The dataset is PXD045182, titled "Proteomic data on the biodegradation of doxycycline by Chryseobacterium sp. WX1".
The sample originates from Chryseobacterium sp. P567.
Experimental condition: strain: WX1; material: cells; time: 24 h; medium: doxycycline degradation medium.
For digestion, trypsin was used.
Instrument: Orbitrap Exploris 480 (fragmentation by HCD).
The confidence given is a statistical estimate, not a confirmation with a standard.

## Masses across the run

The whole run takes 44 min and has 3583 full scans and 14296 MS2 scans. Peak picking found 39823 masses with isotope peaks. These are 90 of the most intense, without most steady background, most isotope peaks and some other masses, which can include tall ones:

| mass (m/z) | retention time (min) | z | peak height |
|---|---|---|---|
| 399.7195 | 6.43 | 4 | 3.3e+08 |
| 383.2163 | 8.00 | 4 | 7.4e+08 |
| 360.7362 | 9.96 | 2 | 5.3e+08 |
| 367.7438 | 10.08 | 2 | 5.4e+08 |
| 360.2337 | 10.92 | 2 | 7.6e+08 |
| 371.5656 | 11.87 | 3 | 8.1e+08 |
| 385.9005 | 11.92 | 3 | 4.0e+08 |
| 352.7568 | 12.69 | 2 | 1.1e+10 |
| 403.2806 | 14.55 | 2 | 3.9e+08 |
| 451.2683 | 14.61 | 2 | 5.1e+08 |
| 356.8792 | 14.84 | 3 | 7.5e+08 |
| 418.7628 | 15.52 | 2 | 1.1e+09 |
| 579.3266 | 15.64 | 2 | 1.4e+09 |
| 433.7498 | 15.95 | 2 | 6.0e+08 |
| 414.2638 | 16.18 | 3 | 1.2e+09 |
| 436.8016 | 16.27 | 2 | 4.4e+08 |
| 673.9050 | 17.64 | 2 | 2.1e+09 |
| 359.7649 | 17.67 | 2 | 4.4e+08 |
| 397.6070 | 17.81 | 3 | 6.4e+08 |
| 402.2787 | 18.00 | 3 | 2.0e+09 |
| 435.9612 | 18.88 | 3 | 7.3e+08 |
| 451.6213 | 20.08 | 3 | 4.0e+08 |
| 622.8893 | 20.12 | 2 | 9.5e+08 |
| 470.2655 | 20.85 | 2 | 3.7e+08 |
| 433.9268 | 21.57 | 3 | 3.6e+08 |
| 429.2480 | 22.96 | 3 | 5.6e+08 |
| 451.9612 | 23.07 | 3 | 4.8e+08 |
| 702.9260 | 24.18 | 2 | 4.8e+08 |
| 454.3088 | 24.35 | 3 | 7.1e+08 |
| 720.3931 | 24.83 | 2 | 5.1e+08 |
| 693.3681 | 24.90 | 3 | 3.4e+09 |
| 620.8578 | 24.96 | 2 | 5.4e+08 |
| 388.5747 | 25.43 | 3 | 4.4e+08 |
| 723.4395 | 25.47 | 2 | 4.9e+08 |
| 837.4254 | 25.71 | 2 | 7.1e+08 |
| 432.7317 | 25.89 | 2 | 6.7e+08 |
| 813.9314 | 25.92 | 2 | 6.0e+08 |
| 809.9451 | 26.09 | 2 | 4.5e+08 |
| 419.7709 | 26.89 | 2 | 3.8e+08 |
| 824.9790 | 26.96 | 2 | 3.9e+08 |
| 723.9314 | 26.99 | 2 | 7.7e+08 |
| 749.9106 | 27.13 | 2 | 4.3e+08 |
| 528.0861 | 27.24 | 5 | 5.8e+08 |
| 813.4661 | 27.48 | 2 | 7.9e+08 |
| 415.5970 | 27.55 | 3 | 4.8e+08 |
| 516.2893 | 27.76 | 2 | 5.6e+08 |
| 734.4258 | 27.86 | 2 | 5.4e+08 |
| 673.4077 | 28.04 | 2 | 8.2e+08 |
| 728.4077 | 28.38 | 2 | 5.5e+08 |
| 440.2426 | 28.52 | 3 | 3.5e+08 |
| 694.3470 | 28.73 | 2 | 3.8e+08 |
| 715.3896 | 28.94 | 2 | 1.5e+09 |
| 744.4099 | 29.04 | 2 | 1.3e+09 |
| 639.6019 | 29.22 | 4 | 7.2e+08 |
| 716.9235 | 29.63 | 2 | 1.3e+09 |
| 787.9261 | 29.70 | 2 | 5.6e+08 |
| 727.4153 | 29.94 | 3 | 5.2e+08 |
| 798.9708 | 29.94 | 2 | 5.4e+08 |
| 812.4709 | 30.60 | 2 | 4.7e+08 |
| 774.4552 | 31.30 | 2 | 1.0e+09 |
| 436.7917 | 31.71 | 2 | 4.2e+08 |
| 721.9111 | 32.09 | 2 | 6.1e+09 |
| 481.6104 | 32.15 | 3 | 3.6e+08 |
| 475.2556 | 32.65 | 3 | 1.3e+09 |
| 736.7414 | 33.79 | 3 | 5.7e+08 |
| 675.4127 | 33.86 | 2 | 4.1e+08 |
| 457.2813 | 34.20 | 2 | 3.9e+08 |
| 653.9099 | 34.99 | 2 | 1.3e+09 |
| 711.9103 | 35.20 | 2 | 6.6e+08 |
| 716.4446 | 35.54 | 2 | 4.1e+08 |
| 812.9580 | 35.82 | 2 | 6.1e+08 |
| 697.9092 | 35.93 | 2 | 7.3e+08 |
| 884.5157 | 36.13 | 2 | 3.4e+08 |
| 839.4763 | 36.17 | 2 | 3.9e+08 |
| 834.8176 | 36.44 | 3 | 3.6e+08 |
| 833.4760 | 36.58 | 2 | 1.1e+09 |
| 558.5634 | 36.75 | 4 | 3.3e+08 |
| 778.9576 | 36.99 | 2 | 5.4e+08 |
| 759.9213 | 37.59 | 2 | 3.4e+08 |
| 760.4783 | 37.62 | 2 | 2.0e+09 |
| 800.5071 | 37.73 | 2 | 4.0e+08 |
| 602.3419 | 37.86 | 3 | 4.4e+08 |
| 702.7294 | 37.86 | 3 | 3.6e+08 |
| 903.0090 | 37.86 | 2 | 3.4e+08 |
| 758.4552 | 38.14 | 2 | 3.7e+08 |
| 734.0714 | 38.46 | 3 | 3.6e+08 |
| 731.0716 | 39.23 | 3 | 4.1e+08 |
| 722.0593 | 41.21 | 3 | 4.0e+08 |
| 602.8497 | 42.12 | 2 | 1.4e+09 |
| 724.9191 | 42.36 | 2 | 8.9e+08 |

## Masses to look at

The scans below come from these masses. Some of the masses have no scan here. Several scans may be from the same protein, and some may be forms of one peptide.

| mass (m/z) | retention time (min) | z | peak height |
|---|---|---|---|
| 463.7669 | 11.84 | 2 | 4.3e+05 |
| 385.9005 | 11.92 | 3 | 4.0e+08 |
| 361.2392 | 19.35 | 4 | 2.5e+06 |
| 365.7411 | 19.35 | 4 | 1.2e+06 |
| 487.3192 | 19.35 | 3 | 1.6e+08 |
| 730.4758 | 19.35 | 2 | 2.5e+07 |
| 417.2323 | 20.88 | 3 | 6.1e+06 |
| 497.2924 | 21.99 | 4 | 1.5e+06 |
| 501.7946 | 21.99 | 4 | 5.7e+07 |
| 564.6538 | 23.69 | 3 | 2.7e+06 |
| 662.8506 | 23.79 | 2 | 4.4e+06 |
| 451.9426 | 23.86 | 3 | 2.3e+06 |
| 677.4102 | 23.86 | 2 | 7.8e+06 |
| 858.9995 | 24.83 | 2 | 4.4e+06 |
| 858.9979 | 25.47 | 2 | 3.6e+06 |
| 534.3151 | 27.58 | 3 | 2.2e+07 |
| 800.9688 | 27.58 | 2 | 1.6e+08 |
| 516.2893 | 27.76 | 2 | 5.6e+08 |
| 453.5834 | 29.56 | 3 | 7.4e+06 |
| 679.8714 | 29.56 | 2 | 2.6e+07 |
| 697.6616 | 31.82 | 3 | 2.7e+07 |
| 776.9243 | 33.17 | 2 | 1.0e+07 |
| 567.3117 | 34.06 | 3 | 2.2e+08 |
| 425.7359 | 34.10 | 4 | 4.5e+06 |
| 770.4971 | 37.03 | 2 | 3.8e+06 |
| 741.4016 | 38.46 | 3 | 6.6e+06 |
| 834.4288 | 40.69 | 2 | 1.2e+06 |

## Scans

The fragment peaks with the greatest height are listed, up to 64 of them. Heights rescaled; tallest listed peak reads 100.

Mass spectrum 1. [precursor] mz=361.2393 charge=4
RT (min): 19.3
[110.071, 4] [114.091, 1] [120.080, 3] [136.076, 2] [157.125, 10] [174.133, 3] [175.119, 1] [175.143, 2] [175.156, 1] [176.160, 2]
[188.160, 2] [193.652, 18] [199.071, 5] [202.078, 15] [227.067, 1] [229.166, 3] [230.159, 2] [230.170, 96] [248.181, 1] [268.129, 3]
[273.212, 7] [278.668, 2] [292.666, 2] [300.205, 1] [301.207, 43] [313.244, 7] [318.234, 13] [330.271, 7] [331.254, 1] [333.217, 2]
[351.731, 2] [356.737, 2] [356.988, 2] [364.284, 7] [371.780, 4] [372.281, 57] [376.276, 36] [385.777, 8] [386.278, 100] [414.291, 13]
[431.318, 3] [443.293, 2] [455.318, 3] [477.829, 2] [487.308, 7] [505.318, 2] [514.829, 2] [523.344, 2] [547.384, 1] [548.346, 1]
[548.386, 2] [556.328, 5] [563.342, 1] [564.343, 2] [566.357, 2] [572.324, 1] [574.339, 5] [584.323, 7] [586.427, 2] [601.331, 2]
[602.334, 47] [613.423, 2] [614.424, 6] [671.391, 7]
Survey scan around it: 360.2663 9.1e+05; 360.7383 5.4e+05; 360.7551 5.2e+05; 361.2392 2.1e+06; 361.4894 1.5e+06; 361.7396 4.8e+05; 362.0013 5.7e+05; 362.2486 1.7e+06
Sequence: (+229.16)-AIK(+229.16)PS(-18.01)EK(+229.16)
Conf.: fairly high
Alternative assignments: none
Fragment assignments: 230.170 -> intact tag, 273.212 -> a1, 278.668 -> y3-H2O²⁺, 301.207 -> b1, 356.737 -> p-H2O⁴⁺, 356.988 -> p-H2O⁴⁺ M+1, 376.276 -> y1, 386.278 -> b3²⁺, 414.291 -> b2, 487.308 -> y2-H2O, 505.318 -> y2, 514.829 -> y5²⁺, 556.328 -> y3-H2O, 574.339 -> y3, 671.391 -> y4

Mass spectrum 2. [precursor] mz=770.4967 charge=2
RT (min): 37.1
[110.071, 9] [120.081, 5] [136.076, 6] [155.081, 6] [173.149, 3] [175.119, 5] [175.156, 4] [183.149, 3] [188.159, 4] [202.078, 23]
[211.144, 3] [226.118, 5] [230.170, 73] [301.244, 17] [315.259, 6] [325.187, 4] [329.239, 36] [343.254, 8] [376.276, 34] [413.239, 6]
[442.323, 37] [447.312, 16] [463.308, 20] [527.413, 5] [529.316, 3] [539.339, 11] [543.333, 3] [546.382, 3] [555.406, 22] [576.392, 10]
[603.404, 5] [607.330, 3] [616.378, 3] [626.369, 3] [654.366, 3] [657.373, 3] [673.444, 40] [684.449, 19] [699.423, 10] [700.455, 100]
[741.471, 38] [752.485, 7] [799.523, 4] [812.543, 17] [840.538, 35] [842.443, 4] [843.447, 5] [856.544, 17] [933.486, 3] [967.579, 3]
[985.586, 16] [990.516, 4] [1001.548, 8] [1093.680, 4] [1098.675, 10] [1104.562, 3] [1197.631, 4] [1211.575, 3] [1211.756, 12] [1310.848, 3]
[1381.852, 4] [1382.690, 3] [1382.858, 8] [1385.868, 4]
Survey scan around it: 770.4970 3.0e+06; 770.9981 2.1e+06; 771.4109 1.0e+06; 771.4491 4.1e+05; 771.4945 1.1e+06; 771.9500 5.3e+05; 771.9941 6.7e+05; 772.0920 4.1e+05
Sequence: (+229.16)-VLIEGVPGVAK(+229.16)
Conf.: high
Alternative assignments: none
Fragment assignments: 155.081 -> int(PG), 230.170 -> intact tag, 301.244 -> a1, 325.187 -> int(PGVA), 329.239 -> b1, 376.276 -> y1, 413.239 -> int(LIEG), 442.323 -> b2, 447.312 -> y2, 527.413 -> a3, 546.382 -> y3, 555.406 -> b3, 603.404 -> y4, 684.449 -> b4, 700.455 -> y5, 741.471 -> b5, 799.523 -> y6, 812.543 -> a6, 840.538 -> b6, 856.544 -> y7, 967.579 -> y8-H2O, 985.586 -> y8, 1093.680 -> b9, 1098.675 -> y9, 1211.756 -> y10

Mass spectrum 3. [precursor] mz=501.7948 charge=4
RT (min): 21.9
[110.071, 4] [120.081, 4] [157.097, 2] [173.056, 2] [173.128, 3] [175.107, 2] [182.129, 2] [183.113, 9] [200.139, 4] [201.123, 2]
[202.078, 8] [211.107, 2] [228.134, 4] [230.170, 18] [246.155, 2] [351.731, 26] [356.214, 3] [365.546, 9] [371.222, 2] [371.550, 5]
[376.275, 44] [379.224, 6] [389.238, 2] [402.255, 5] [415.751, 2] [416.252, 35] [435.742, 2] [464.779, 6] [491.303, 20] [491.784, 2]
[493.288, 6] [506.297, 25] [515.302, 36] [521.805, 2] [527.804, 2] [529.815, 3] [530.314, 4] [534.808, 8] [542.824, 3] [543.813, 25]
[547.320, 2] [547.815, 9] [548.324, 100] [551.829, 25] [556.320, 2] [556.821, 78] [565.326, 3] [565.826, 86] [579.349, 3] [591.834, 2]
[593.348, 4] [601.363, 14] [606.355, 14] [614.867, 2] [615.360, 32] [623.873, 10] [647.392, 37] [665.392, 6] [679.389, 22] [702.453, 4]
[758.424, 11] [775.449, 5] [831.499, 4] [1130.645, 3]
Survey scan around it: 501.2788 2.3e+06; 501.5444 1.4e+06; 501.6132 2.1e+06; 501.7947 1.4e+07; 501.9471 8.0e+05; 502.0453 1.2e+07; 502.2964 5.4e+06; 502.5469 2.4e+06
Sequence: (+229.16)-K(+229.16)DEPTTVQVGDK(+229.16)
Conf.: high
Alternative assignments: none
Fragment assignments: 157.097 -> int(VG), 173.056 -> int(GD), 173.128 -> int(TV-CO), 183.113 -> int(TV-H2O), 200.139 -> int(VQ-CO), 201.123 -> int(TV), 228.134 -> int(VQ), 230.170 -> intact tag, 246.155 -> y2²⁺, 351.731 -> b2²⁺, 376.275 -> y1, 379.224 -> y5-H2O²⁺, 416.252 -> b3²⁺, 464.779 -> b4²⁺, 491.303 -> y2, 506.297 -> b5-H2O²⁺, 515.302 -> b5²⁺, 530.314 -> y3-H2O, 548.324 -> y3, 556.821 -> b6-H2O²⁺, 565.826 -> b6²⁺, 606.355 -> b7-H2O²⁺, 615.360 -> b7²⁺, 647.392 -> y4, 679.389 -> b8²⁺, 702.453 -> b2, 758.424 -> y5-NH3, 775.449 -> y5, 831.499 -> b3, 1130.645 -> b6

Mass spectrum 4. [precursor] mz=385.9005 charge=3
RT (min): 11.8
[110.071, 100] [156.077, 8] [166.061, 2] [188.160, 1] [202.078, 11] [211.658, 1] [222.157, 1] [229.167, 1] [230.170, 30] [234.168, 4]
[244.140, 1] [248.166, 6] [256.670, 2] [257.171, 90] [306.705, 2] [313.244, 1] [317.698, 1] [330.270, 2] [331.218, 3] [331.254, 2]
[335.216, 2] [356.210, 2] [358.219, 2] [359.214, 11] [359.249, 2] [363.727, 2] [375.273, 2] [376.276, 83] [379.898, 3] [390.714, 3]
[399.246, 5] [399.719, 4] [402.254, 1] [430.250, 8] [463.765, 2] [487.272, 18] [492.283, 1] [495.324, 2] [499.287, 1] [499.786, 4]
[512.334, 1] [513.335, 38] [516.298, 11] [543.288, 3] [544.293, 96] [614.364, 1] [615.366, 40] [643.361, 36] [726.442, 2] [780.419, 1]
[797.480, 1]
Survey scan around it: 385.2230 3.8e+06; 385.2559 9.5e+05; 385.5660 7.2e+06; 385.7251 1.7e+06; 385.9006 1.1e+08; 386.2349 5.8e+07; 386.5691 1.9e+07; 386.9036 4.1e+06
Sequence: (+229.16)-EAGGVHK(+229.16)
Conf.: high
Alternative assignments: none
Fragment assignments: 110.071 -> Imm-H, 230.170 -> intact tag, 257.171 -> y2²⁺, 306.705 -> y3²⁺, 331.218 -> a1, 335.216 -> y4²⁺, 359.214 -> b1, 359.249 -> y1-NH3, 363.727 -> y5²⁺, 376.276 -> y1, 379.898 -> p-H2O³⁺, 390.714 -> b6²⁺, 399.246 -> y6²⁺, 402.254 -> a2, 430.250 -> b2, 487.272 -> b3, 495.324 -> y2-H2O, 513.335 -> y2, 516.298 -> a4, 544.293 -> b4, 615.366 -> a5, 643.361 -> b5, 726.442 -> y5, 780.419 -> b6, 797.480 -> y6

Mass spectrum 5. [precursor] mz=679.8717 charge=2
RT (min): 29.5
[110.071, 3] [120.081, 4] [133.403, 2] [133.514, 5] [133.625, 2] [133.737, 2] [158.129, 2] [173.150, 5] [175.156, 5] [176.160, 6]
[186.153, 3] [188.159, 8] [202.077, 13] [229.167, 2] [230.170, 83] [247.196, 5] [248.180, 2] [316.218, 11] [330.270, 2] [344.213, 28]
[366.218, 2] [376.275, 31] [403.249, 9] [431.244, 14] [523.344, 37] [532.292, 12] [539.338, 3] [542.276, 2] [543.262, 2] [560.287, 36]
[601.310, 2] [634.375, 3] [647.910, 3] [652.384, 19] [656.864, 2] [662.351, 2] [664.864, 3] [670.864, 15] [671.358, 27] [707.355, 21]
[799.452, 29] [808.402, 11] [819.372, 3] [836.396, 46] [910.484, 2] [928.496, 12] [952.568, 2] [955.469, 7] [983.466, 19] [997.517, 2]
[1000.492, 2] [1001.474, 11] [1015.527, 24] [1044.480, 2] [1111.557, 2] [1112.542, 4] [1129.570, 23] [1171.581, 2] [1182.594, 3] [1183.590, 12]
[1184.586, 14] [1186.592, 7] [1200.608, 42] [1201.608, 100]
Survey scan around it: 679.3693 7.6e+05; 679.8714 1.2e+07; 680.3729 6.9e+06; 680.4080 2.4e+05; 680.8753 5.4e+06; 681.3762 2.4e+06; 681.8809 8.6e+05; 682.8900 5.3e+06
Sequence: (+229.16)-NSEFEFK(+229.16)
Conf.: high
Alternative assignments: none
Fragment assignments: 120.081 -> Imm-F, 230.170 -> intact tag, 316.218 -> a1, 344.213 -> b1, 376.275 -> y1, 403.249 -> a2, 431.244 -> b2, 523.344 -> y2, 532.292 -> a3, 542.276 -> b3-H2O, 543.262 -> b3-NH3, 560.287 -> b3, 634.375 -> y3-H2O, 652.384 -> y3, 670.864 -> p-H2O²⁺, 671.358 -> p-NH3²⁺, 707.355 -> b4, 799.452 -> y4, 808.402 -> a5, 819.372 -> b5-NH3, 836.396 -> b5, 910.484 -> y5-H2O, 928.496 -> y5, 955.469 -> a6, 983.466 -> b6, 997.517 -> y6-H2O, 1015.527 -> y6

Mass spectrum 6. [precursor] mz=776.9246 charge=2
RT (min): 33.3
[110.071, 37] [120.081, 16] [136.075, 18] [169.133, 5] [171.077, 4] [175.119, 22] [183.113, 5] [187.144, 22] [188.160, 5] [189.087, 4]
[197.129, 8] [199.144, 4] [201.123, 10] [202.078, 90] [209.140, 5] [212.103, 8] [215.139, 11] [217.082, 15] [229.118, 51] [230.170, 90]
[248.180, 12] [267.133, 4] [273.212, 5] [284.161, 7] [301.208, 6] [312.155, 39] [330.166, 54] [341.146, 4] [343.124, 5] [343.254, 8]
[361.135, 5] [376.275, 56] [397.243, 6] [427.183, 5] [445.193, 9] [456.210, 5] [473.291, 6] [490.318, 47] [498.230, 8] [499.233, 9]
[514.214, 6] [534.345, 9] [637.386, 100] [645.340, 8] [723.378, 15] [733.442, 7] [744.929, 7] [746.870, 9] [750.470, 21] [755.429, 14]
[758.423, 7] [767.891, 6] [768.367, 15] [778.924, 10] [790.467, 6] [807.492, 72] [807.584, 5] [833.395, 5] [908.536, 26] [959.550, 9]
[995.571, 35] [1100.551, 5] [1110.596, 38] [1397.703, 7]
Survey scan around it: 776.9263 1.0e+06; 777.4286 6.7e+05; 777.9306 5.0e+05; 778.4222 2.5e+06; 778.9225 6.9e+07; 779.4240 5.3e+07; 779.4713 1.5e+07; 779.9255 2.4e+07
Sequence: IDTLDSTGIFNK(+229.16)
Conf.: high
Alternative assignments: none
Fragment assignments: 120.081 -> Imm-F, 171.077 -> int(ST-H2O), 187.144 -> int(TL-CO), 189.087 -> int(ST), 197.129 -> int(TL-H2O), 201.123 -> a2, 215.139 -> int(TL), 217.082 -> int(DT), 229.118 -> b2, 230.170 -> intact tag, 312.155 -> b3-H2O, 330.166 -> b3, 361.135 -> int(DSTG), 376.275 -> y1, 445.193 -> int(DTLD), 473.291 -> y2-NH3, 490.318 -> y2, 637.386 -> y3, 733.442 -> y4-NH3, 750.470 -> y4, 790.467 -> y5-NH3, 807.492 -> y5, 908.536 -> y6, 995.571 -> y7, 1110.596 -> y8

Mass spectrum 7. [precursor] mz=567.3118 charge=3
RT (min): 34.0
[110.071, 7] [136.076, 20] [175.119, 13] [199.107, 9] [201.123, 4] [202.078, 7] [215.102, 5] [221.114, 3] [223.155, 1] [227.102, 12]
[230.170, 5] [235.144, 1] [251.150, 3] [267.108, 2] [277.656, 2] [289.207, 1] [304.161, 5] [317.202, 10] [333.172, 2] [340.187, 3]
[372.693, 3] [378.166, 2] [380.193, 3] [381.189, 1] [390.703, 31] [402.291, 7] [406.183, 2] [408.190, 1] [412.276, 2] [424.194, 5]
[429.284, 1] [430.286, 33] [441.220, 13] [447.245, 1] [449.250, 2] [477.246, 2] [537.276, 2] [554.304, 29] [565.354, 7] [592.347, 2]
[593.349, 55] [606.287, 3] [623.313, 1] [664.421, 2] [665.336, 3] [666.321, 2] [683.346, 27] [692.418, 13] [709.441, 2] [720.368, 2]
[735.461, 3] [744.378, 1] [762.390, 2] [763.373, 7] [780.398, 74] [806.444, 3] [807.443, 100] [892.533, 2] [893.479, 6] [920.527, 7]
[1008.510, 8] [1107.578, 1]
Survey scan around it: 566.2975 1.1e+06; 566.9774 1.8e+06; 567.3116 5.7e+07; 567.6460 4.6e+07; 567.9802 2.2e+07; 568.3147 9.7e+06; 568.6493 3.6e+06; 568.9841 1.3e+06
Sequence: (+229.16)-SIYVDLPELHER
Conf.: high
Alternative assignments: none
Fragment assignments: 110.071 -> Imm-H, 136.076 -> Imm-Y, 175.119 -> y1, 199.107 -> int(PE-CO), 215.102 -> int(VD), 221.114 -> y3²⁺, 223.155 -> int(LH-CO), 227.102 -> int(PE), 230.170 -> intact tag, 251.150 -> int(LH), 267.108 -> int(HE), 277.656 -> y4²⁺, 289.207 -> a1, 304.161 -> y2, 317.202 -> b1, 333.172 -> y5-H2O²⁺, 340.187 -> int(LPE), 378.166 -> int(YVD), 380.193 -> int(ELH), 390.703 -> y6²⁺, 402.291 -> a2, 412.276 -> b2-H2O, 424.194 -> y3-NH3, 430.286 -> b2, 441.220 -> y3, 447.245 -> y7²⁺, 477.246 -> int(PELH), 537.276 -> y4-NH3, 554.304 -> y4, 565.354 -> a3, 593.349 -> b3, 606.287 -> int(PELHE), 664.421 -> a4, 665.336 -> y5-H2O, 666.321 -> y5-NH3, 683.346 -> y5, 692.418 -> b4, 762.390 -> y6-H2O, 763.373 -> y6-NH3, 780.398 -> y6, 807.443 -> b5, 892.533 -> a6, 893.479 -> y7, 920.527 -> b6, 1008.510 -> y8, 1107.578 -> y9

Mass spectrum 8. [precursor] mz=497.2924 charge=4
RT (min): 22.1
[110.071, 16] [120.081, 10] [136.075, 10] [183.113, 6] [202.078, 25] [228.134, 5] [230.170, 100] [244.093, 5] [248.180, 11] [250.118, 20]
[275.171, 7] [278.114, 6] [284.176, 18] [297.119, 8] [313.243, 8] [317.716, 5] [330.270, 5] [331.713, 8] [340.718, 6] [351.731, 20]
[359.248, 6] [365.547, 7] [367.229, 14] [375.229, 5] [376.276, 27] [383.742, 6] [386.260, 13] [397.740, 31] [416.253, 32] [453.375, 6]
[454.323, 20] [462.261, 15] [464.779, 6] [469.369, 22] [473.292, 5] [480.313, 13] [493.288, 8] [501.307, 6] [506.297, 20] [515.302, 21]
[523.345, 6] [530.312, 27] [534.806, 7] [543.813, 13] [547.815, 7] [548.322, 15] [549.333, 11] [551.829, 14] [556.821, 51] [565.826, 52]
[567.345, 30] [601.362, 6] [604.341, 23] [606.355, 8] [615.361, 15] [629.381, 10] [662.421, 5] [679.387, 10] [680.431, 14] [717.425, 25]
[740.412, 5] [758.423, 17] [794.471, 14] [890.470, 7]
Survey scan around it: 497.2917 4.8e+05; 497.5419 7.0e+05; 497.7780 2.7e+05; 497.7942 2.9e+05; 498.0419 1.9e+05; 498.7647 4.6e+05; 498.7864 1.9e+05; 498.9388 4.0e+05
Against scan 3, the neutral mass is about 18.01 Da lighter. Recurring here: that scan's b2²⁺, b3²⁺, b4²⁺, b5²⁺, b6²⁺, b7²⁺, b8²⁺ and y1. Moved by the same mass: scan 3's y2 to 473.292, y3 to 530.312, y4 to 629.381.
Sequence: (+229.16)-K(+229.16)DEPTTVQVGD(-18.01)K(+229.16)
Conf.: fairly high
Alternative assignments: none
Fragment assignments: 230.170 -> intact tag, 351.731 -> b2²⁺, 359.248 -> y1-NH3, 376.276 -> y1, 416.253 -> b3²⁺, 464.779 -> b4²⁺, 473.292 -> y2, 506.297 -> b5-H2O²⁺, 515.302 -> b5²⁺, 530.312 -> y3, 556.821 -> b6-H2O²⁺, 565.826 -> b6²⁺, 606.355 -> b7-H2O²⁺, 615.361 -> b7²⁺, 629.381 -> y4, 679.387 -> b8²⁺, 740.412 -> y5-NH3

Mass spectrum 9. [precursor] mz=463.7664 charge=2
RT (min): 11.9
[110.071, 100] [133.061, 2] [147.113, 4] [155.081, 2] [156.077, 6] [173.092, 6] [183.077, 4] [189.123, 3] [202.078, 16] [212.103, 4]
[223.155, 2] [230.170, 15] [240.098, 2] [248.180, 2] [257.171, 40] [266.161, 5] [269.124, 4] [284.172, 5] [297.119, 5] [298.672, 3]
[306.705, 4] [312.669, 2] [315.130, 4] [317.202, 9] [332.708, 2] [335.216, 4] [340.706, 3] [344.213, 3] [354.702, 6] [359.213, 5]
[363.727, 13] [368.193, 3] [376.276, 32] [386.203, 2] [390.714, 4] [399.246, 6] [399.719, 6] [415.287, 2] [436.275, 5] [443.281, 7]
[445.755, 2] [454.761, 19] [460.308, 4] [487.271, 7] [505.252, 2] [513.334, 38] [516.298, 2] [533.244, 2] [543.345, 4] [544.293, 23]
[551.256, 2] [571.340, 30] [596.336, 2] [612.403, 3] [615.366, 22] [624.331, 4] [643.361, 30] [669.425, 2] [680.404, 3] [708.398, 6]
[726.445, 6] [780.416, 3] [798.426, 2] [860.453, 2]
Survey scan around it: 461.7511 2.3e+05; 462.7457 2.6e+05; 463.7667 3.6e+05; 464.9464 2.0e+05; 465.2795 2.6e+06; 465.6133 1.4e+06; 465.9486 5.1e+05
Compared with scan 4, this peptide measures about 229.16 Da lighter. Shared peaks include scan 4's y1, y2, y4²⁺, y5, y5²⁺ and y6²⁺. Shifted by that mass: that scan's b4 to 315.130, b6 to 551.256.
Sequence: EAGGVHK(+229.16)
Conf.: high
Alternative assignments: none
Fragment assignments: 110.071 -> Imm-H, 173.092 -> a2, 183.077 -> b2-H2O, 230.170 -> intact tag, 240.098 -> b3-H2O, 297.119 -> b4-H2O, 315.130 -> b4, 335.216 -> y4²⁺, 363.727 -> y5²⁺, 376.276 -> y1, 399.246 -> y6²⁺, 454.761 -> p-H2O²⁺, 513.334 -> y2, 533.244 -> b6-H2O, 551.256 -> b6, 612.403 -> y3, 669.425 -> y4, 726.445 -> y5

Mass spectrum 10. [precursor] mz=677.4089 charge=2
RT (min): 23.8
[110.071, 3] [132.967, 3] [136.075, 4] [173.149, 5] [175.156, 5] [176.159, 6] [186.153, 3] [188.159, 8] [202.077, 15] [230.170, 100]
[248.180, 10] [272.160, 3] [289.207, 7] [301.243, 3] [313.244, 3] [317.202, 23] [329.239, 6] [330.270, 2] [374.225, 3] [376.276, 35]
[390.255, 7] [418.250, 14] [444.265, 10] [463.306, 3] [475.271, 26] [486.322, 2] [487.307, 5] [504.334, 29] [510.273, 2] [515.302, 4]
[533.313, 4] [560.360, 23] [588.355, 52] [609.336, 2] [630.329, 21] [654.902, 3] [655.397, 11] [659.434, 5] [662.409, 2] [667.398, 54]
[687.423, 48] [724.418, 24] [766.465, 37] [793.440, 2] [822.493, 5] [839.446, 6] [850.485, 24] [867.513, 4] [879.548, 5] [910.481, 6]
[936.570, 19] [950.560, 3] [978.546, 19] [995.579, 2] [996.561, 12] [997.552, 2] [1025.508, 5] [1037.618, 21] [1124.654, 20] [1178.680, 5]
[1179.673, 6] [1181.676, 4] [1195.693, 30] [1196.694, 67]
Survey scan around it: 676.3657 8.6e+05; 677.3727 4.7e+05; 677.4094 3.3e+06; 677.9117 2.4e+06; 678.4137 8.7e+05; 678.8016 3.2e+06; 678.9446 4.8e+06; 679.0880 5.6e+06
Sequence: (+229.16)-STGIVYQK(+229.16)
Conf.: high
Alternative assignments: none
Fragment assignments: 136.075 -> Imm-Y, 230.170 -> intact tag, 272.160 -> int(TGI), 289.207 -> a1, 317.202 -> b1, 376.276 -> y1, 390.255 -> a2, 418.250 -> b2, 475.271 -> b3, 486.322 -> y2-H2O, 487.307 -> y2-NH3, 504.334 -> y2, 560.360 -> a4, 588.355 -> b4, 667.398 -> y3, 687.423 -> b5, 766.465 -> y4, 822.493 -> a6, 850.485 -> b6, 879.548 -> y5, 936.570 -> y6, 978.546 -> b7, 1037.618 -> y7

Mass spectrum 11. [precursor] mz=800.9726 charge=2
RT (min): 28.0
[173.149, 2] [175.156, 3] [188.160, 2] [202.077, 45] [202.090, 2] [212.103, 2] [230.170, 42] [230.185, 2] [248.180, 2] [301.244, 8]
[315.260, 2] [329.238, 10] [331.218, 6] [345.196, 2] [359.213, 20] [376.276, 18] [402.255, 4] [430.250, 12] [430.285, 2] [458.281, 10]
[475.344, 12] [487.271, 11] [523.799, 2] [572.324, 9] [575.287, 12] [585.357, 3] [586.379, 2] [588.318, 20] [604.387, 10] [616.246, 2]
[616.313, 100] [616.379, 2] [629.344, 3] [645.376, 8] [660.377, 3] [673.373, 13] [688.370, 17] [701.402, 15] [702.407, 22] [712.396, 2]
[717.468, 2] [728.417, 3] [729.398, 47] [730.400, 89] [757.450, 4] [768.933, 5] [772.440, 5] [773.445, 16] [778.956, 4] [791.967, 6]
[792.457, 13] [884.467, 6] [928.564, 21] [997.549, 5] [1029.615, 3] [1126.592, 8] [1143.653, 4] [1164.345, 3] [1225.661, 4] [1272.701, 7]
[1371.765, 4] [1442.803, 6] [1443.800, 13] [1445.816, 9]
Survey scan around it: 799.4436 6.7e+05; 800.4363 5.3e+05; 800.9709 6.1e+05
Sequence: (+229.16)-VENTPNIEVK(+229.16)
Conf.: high
Alternative assignments: none
Fragment assignments: 230.170 -> intact tag, 301.244 -> a1, 329.238 -> b1, 376.276 -> y1, 430.285 -> a2, 458.281 -> b2, 475.344 -> y2, 572.324 -> b3, 586.379 -> y3-H2O, 604.387 -> y3, 645.376 -> a4, 673.373 -> b4, 717.468 -> y4, 791.967 -> p-H2O²⁺, 792.457 -> p-NH3²⁺, 884.467 -> b6, 928.564 -> y6, 997.549 -> b7, 1029.615 -> y7, 1126.592 -> b8, 1143.653 -> y8, 1225.661 -> b9, 1272.701 -> y9

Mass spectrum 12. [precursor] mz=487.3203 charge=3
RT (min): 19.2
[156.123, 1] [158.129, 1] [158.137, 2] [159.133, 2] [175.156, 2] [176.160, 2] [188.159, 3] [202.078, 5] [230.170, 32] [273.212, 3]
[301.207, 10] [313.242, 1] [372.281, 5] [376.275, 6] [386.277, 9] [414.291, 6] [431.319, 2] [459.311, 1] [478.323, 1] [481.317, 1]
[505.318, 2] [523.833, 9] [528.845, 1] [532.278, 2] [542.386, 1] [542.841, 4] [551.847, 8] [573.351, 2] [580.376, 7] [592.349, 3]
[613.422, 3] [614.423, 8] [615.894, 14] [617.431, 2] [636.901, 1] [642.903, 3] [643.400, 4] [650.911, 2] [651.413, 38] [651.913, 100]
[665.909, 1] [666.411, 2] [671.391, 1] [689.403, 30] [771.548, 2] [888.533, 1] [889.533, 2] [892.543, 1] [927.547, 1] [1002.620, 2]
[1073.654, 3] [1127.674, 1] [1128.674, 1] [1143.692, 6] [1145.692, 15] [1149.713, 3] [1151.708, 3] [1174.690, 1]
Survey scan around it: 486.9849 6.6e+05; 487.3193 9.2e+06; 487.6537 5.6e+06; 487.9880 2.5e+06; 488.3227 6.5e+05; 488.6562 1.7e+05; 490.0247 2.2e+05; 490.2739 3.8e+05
Relative to scan 1, the neutral mass is about 18.01 Da heavier. Recurring here: that scan's b1, b2, b3²⁺, y1 and y2. Moved by the same mass, divided by the ion's charge: scan 1's y3 to 592.349, y4 to 689.403, y5²⁺ to 523.833.
Sequence: (+229.16)-AIK(+229.16)PSEK(+229.16)
Conf.: fairly high
Alternative assignments: none
Fragment assignments: 230.170 -> intact tag, 273.212 -> a1, 301.207 -> b1, 376.275 -> y1, 386.277 -> b3²⁺, 414.291 -> b2, 478.323 -> b5²⁺, 481.317 -> p-H2O³⁺, 505.318 -> y2, 523.833 -> y5²⁺, 542.841 -> b6²⁺, 580.376 -> y6²⁺, 592.349 -> y3, 671.391 -> y4-H2O, 689.403 -> y4, 771.548 -> b3

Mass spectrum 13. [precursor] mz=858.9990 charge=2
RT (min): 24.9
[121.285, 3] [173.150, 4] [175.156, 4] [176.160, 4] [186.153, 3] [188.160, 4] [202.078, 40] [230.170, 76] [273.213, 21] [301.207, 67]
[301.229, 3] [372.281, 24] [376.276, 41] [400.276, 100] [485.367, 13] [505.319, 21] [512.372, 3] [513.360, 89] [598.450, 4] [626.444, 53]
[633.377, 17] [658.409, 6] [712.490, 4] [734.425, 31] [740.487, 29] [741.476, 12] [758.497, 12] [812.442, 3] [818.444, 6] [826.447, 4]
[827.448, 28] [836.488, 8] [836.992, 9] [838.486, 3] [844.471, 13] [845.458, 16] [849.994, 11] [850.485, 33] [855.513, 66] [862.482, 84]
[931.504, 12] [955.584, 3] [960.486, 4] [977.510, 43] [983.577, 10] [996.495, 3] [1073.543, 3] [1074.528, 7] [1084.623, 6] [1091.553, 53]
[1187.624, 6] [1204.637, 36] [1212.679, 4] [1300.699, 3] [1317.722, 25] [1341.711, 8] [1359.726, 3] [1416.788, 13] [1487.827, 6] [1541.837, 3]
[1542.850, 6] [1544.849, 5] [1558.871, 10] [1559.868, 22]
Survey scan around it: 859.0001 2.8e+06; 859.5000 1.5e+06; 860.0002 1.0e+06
Sequence: (+229.16)-AVIINN(+0.98)QTQEK(+229.16)
Conf.: high
Alternative assignments: none
Fragment assignments: 230.170 -> intact tag, 273.213 -> a1, 301.207 -> b1, 372.281 -> a2, 376.276 -> y1, 400.276 -> b2, 485.367 -> a3, 505.319 -> y2, 513.360 -> b3, 598.450 -> a4, 626.444 -> b4, 633.377 -> y3, 712.490 -> a5, 734.425 -> y4, 740.487 -> b5, 838.486 -> b6-NH3, 844.471 -> y5-H2O, 845.458 -> y5-NH3, 849.994 -> p-H2O²⁺, 850.485 -> p-NH3²⁺, 855.513 -> b6, 862.482 -> y5, 955.584 -> a7, 960.486 -> y6-NH3, 977.510 -> y6, 983.577 -> b7, 1073.543 -> y7-H2O, 1074.528 -> y7-NH3, 1084.623 -> b8, 1091.553 -> y7, 1204.637 -> y8, 1212.679 -> b9, 1300.699 -> y9-NH3, 1317.722 -> y9, 1341.711 -> b10, 1416.788 -> y10

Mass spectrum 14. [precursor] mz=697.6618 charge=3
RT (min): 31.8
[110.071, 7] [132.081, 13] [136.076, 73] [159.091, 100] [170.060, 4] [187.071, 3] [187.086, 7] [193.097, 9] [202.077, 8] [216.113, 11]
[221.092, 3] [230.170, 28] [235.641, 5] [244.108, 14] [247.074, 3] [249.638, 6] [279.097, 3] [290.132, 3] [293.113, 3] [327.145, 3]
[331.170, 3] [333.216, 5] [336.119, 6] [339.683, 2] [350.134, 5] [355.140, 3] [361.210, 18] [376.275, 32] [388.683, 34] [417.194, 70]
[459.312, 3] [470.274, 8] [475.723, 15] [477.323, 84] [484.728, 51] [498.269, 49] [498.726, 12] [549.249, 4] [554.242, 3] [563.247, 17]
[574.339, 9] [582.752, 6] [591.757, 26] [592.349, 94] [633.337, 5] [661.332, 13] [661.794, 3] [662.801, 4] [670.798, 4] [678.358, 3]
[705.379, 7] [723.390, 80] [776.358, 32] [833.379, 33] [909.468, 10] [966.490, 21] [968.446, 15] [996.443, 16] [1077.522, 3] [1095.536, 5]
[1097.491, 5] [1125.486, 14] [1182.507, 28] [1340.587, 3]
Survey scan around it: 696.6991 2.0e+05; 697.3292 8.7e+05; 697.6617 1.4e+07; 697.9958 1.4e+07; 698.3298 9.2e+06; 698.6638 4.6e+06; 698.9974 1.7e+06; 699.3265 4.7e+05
Sequence: (+229.16)-MHYDGYEGWMDTK(+229.16)
Conf.: high
Alternative assignments: none
Fragment assignments: 110.071 -> Imm-H, 136.076 -> Imm-Y, 159.091 -> Imm-W, 187.071 -> int(EG), 193.097 -> int(GY-CO), 216.113 -> int(GW-CO), 221.092 -> int(GY), 230.170 -> intact tag, 244.108 -> int(GW), 247.074 -> int(MD), 249.638 -> b2²⁺, 279.097 -> int(YD), 293.113 -> int(YE), 331.170 -> b3²⁺, 333.216 -> a1, 336.119 -> int(YDG), 350.134 -> int(GYE), 361.210 -> b1, 376.275 -> y1, 388.683 -> b4²⁺, 417.194 -> b5²⁺, 459.312 -> y2-H2O, 470.274 -> a2, 477.323 -> y2, 498.269 -> b2, 498.726 -> b6²⁺, 554.242 -> b7-H2O²⁺, 563.247 -> b7²⁺, 574.339 -> y3-H2O, 582.752 -> b8-H2O²⁺, 591.757 -> b8²⁺, 592.349 -> y3, 633.337 -> a3, 661.332 -> b3, 705.379 -> y4-H2O, 723.390 -> y4, 776.358 -> b4, 833.379 -> b5, 909.468 -> y5, 966.490 -> y6, 968.446 -> a6, 996.443 -> b6, 1077.522 -> y7-H2O, 1095.536 -> y7, 1097.491 -> a7, 1125.486 -> b7, 1182.507 -> b8

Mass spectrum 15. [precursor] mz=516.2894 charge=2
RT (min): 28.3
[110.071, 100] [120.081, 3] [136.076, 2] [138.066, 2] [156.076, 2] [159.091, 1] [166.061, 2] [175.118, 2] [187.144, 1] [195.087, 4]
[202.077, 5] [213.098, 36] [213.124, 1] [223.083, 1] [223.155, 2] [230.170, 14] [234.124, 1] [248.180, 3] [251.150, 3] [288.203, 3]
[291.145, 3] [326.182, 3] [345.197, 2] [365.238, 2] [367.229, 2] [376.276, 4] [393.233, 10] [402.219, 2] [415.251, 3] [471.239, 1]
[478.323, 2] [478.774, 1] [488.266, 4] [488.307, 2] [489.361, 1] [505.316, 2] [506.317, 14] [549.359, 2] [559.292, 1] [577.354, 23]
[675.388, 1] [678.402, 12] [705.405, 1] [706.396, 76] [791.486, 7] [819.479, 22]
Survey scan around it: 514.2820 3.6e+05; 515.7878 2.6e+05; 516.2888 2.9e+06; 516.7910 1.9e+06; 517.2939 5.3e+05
Sequence: (+229.16)-YLAELHG
Conf.: medium
Alternative assignments: none
Fragment assignments: 110.071 -> Imm-H, 136.076 -> Imm-Y, 195.087 -> y2-H2O, 213.098 -> y2, 223.155 -> int(LH-CO), 230.170 -> intact tag, 251.150 -> int(LH), 326.182 -> y3, 365.238 -> a1, 393.233 -> b1, 478.323 -> a2, 478.774 -> b6²⁺, 488.307 -> b2-H2O, 506.317 -> b2, 549.359 -> a3, 577.354 -> b3, 678.402 -> a4, 706.396 -> b4, 791.486 -> a5, 819.479 -> b5

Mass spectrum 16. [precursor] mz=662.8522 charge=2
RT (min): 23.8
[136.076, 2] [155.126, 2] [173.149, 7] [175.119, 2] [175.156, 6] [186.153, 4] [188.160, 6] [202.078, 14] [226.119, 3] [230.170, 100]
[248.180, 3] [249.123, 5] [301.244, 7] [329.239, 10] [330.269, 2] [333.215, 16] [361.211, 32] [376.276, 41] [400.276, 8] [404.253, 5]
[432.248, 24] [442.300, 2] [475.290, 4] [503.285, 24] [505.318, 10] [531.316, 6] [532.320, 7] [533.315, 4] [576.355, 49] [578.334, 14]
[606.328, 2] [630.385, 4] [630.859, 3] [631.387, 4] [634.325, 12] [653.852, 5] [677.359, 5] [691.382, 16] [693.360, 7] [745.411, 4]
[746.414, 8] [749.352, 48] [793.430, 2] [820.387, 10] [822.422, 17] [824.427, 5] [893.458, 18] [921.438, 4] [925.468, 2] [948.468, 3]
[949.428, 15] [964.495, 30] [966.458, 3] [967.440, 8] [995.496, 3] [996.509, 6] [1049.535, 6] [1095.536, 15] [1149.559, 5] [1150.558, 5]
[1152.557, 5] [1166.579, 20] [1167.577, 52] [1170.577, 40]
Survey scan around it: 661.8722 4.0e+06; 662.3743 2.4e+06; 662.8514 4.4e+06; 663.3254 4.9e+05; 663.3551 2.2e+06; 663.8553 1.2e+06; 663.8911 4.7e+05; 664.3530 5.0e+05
Sequence: (+229.16)-MAAMDAEK(+229.16)
Conf.: high
Alternative assignments: none
Fragment assignments: 230.170 -> intact tag, 333.215 -> a1, 361.211 -> b1, 376.276 -> y1, 404.253 -> a2, 432.248 -> b2, 475.290 -> a3, 503.285 -> b3, 505.318 -> y2, 576.355 -> y3, 606.328 -> a4, 634.325 -> b4, 653.852 -> p-H2O²⁺, 691.382 -> y4, 749.352 -> b5, 820.387 -> b6, 822.422 -> y5, 893.458 -> y6, 921.438 -> a7, 949.428 -> b7, 964.495 -> y7

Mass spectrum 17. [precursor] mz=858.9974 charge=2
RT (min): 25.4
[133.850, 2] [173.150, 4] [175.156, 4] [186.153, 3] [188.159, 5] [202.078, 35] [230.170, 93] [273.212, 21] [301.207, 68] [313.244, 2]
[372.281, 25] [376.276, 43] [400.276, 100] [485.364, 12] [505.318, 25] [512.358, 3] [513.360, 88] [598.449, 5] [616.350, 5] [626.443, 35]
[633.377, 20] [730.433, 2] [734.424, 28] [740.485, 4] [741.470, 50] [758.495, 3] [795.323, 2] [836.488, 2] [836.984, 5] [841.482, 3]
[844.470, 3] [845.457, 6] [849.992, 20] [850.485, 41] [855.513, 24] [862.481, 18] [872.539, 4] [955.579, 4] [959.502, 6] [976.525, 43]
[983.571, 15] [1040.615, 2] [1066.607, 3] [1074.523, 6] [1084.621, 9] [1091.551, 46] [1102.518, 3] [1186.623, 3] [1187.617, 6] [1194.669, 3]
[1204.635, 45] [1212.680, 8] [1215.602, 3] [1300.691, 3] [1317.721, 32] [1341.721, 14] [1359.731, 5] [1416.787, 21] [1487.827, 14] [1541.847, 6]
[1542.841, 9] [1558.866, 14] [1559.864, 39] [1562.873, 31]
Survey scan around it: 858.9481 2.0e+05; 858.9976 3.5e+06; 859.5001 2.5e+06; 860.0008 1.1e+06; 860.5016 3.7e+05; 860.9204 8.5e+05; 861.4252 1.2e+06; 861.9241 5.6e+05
Same precursor as scan 13. A modification may sit on another residue here, which would move the fragments between the two sites. The peaks in common include scan 13's y2, y3, y4, y5, y7, y8, y9 and y10.
Sequence: (+229.16)-AVIIN(+0.98)NQTQEK(+229.16)
Conf.: high
Alternative assignments: none
Fragment assignments: 230.170 -> intact tag, 273.212 -> a1, 301.207 -> b1, 372.281 -> a2, 376.276 -> y1, 400.276 -> b2, 485.364 -> a3, 505.318 -> y2, 513.360 -> b3, 598.449 -> a4, 616.350 -> y3-NH3, 626.443 -> b4, 633.377 -> y3, 734.424 -> y4, 741.470 -> b5, 844.470 -> y5-H2O, 845.457 -> y5-NH3, 849.992 -> p-H2O²⁺, 850.485 -> p-NH3²⁺, 855.513 -> b6, 862.481 -> y5, 955.579 -> a7, 959.502 -> y6-NH3, 976.525 -> y6, 983.571 -> b7, 1066.607 -> b8-H2O, 1074.523 -> y7-NH3, 1084.621 -> b8, 1091.551 -> y7, 1186.623 -> y8-H2O, 1187.617 -> y8-NH3, 1194.669 -> b9-H2O, 1204.635 -> y8, 1212.680 -> b9, 1300.691 -> y9-NH3, 1317.721 -> y9, 1341.721 -> b10, 1416.787 -> y10

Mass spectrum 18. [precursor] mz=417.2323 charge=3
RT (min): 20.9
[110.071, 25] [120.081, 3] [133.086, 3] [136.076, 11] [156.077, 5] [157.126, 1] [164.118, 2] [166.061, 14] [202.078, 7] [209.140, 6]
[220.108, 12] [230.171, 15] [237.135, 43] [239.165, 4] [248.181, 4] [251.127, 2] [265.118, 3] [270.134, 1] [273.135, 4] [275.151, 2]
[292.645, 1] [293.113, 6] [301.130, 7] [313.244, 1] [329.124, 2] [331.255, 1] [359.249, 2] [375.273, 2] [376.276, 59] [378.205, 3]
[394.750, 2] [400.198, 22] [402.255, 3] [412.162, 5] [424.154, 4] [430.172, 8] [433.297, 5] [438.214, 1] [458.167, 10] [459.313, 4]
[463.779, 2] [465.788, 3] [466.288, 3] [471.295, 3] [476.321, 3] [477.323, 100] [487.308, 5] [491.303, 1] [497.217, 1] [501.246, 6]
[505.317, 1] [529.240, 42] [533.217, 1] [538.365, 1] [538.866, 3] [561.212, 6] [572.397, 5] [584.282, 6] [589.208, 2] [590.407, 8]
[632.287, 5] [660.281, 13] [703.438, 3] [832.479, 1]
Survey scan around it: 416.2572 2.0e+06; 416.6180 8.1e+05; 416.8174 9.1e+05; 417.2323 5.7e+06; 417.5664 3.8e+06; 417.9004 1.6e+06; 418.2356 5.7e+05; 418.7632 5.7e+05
Sequence: VHYEMITK(+229.16)
Conf.: high
Alternative assignments: none
Fragment assignments: 110.071 -> Imm-H, 136.076 -> Imm-Y, 209.140 -> a2, 230.171 -> intact tag, 237.135 -> b2, 239.165 -> y2²⁺, 265.118 -> int(YE-CO), 273.135 -> int(HY-CO), 293.113 -> int(YE), 301.130 -> int(HY), 359.249 -> y1-NH3, 376.276 -> y1, 400.198 -> b3, 412.162 -> int(HYE-H2O), 424.154 -> int(YEM), 430.172 -> int(HYE), 459.313 -> y2-H2O, 477.323 -> y2, 501.246 -> a4, 529.240 -> b4, 561.212 -> int(HYEM), 572.397 -> y3-H2O, 590.407 -> y3, 632.287 -> a5, 660.281 -> b5, 703.438 -> y4-H2O, 832.479 -> y5-H2O

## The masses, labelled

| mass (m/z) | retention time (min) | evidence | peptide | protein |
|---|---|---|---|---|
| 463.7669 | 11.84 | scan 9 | EAGGVHK(+229.16) | trxB |
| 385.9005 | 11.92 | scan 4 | (+229.16)-EAGGVHK(+229.16) | trxB |
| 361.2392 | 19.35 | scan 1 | (+229.16)-AIK(+229.16)PS(-18.01)EK(+229.16) | hflB |
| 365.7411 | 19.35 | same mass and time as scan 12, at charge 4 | (+229.16)-AIK(+229.16)PSEK(+229.16) | hflB |
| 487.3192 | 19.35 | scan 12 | (+229.16)-AIK(+229.16)PSEK(+229.16) | hflB |
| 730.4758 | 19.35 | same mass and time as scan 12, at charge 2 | (+229.16)-AIK(+229.16)PSEK(+229.16) | hflB |
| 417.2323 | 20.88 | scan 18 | VHYEMITK(+229.16) | trxB |
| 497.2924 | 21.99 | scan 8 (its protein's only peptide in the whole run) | (+229.16)-K(+229.16)DEPTTVQVGD(-18.01)K(+229.16) | groES (rests on one peptide) |
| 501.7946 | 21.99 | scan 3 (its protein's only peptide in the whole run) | (+229.16)-K(+229.16)DEPTTVQVGDK(+229.16) | groES (rests on one peptide) |
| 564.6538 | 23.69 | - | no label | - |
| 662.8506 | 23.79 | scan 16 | (+229.16)-MAAMDAEK(+229.16) | trxB |
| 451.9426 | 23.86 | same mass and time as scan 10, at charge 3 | (+229.16)-STGIVYQK(+229.16) | Hypoxanthine phosphoribosyltransferase (A0A411DQW6) |
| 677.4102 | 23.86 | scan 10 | (+229.16)-STGIVYQK(+229.16) | Hypoxanthine phosphoribosyltransferase (A0A411DQW6) |
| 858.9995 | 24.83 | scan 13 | (+229.16)-AVIINN(+0.98)QTQEK(+229.16) | trxB |
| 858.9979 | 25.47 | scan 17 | (+229.16)-AVIIN(+0.98)NQTQEK(+229.16) | trxB |
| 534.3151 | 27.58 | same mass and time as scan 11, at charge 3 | (+229.16)-VENTPNIEVK(+229.16) | trxB |
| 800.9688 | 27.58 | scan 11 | (+229.16)-VENTPNIEVK(+229.16) | trxB |
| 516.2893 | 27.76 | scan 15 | (+229.16)-YLAELHG (uncertain) | trxB, if the peptide is right |
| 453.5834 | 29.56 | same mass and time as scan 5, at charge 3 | (+229.16)-NSEFEFK(+229.16) | MoxR family ATPase (A0A411DNA2) |
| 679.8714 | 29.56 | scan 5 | (+229.16)-NSEFEFK(+229.16) | MoxR family ATPase (A0A411DNA2) |
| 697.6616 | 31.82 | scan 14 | (+229.16)-MHYDGYEGWMDTK(+229.16) | Hydrolase Nlp/P60 (A0A411DHW9) |
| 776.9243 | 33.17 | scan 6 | IDTLDSTGIFNK(+229.16) | Hydrolase Nlp/P60 (A0A411DHW9) |
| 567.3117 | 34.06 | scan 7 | (+229.16)-SIYVDLPELHER | hflB |
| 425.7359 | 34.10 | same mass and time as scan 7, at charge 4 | (+229.16)-SIYVDLPELHER | hflB |
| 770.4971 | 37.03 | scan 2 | (+229.16)-VLIEGVPGVAK(+229.16) | MoxR family ATPase (A0A411DNA2) |
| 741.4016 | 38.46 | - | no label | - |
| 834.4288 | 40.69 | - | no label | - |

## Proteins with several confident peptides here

- Scans 1, 7 and 12: 2 peptides of ATP-dependent zinc metalloprotease FtsH (hflB, A0A411DRB5, Chryseobacterium indologenes). These scans cover residues 353-364 and 439-445 of its 673 residues.
- Scans 2 and 5: 2 peptides of MoxR family ATPase (EU348_11940, A0A411DNA2, Chryseobacterium indologenes). These scans cover residues 68-78 and 117-123 of its 343 residues.
- Scans 4, 9, 11, 13, 16, 17 and 18: 5 peptides of Thioredoxin reductase (trxB, A0A411DKR9, Chryseobacterium indologenes). These scans cover residues 79-86, 92-98, 193-202, 220-230 and 300-307 of its 314 residues. Scan 15 may belong here too.
- Scans 6 and 14: 2 peptides of Hydrolase Nlp/P60 (EU348_01870, A0A411DHW9, Chryseobacterium indologenes). These scans cover residues 47-59 and 211-222 of its 238 residues.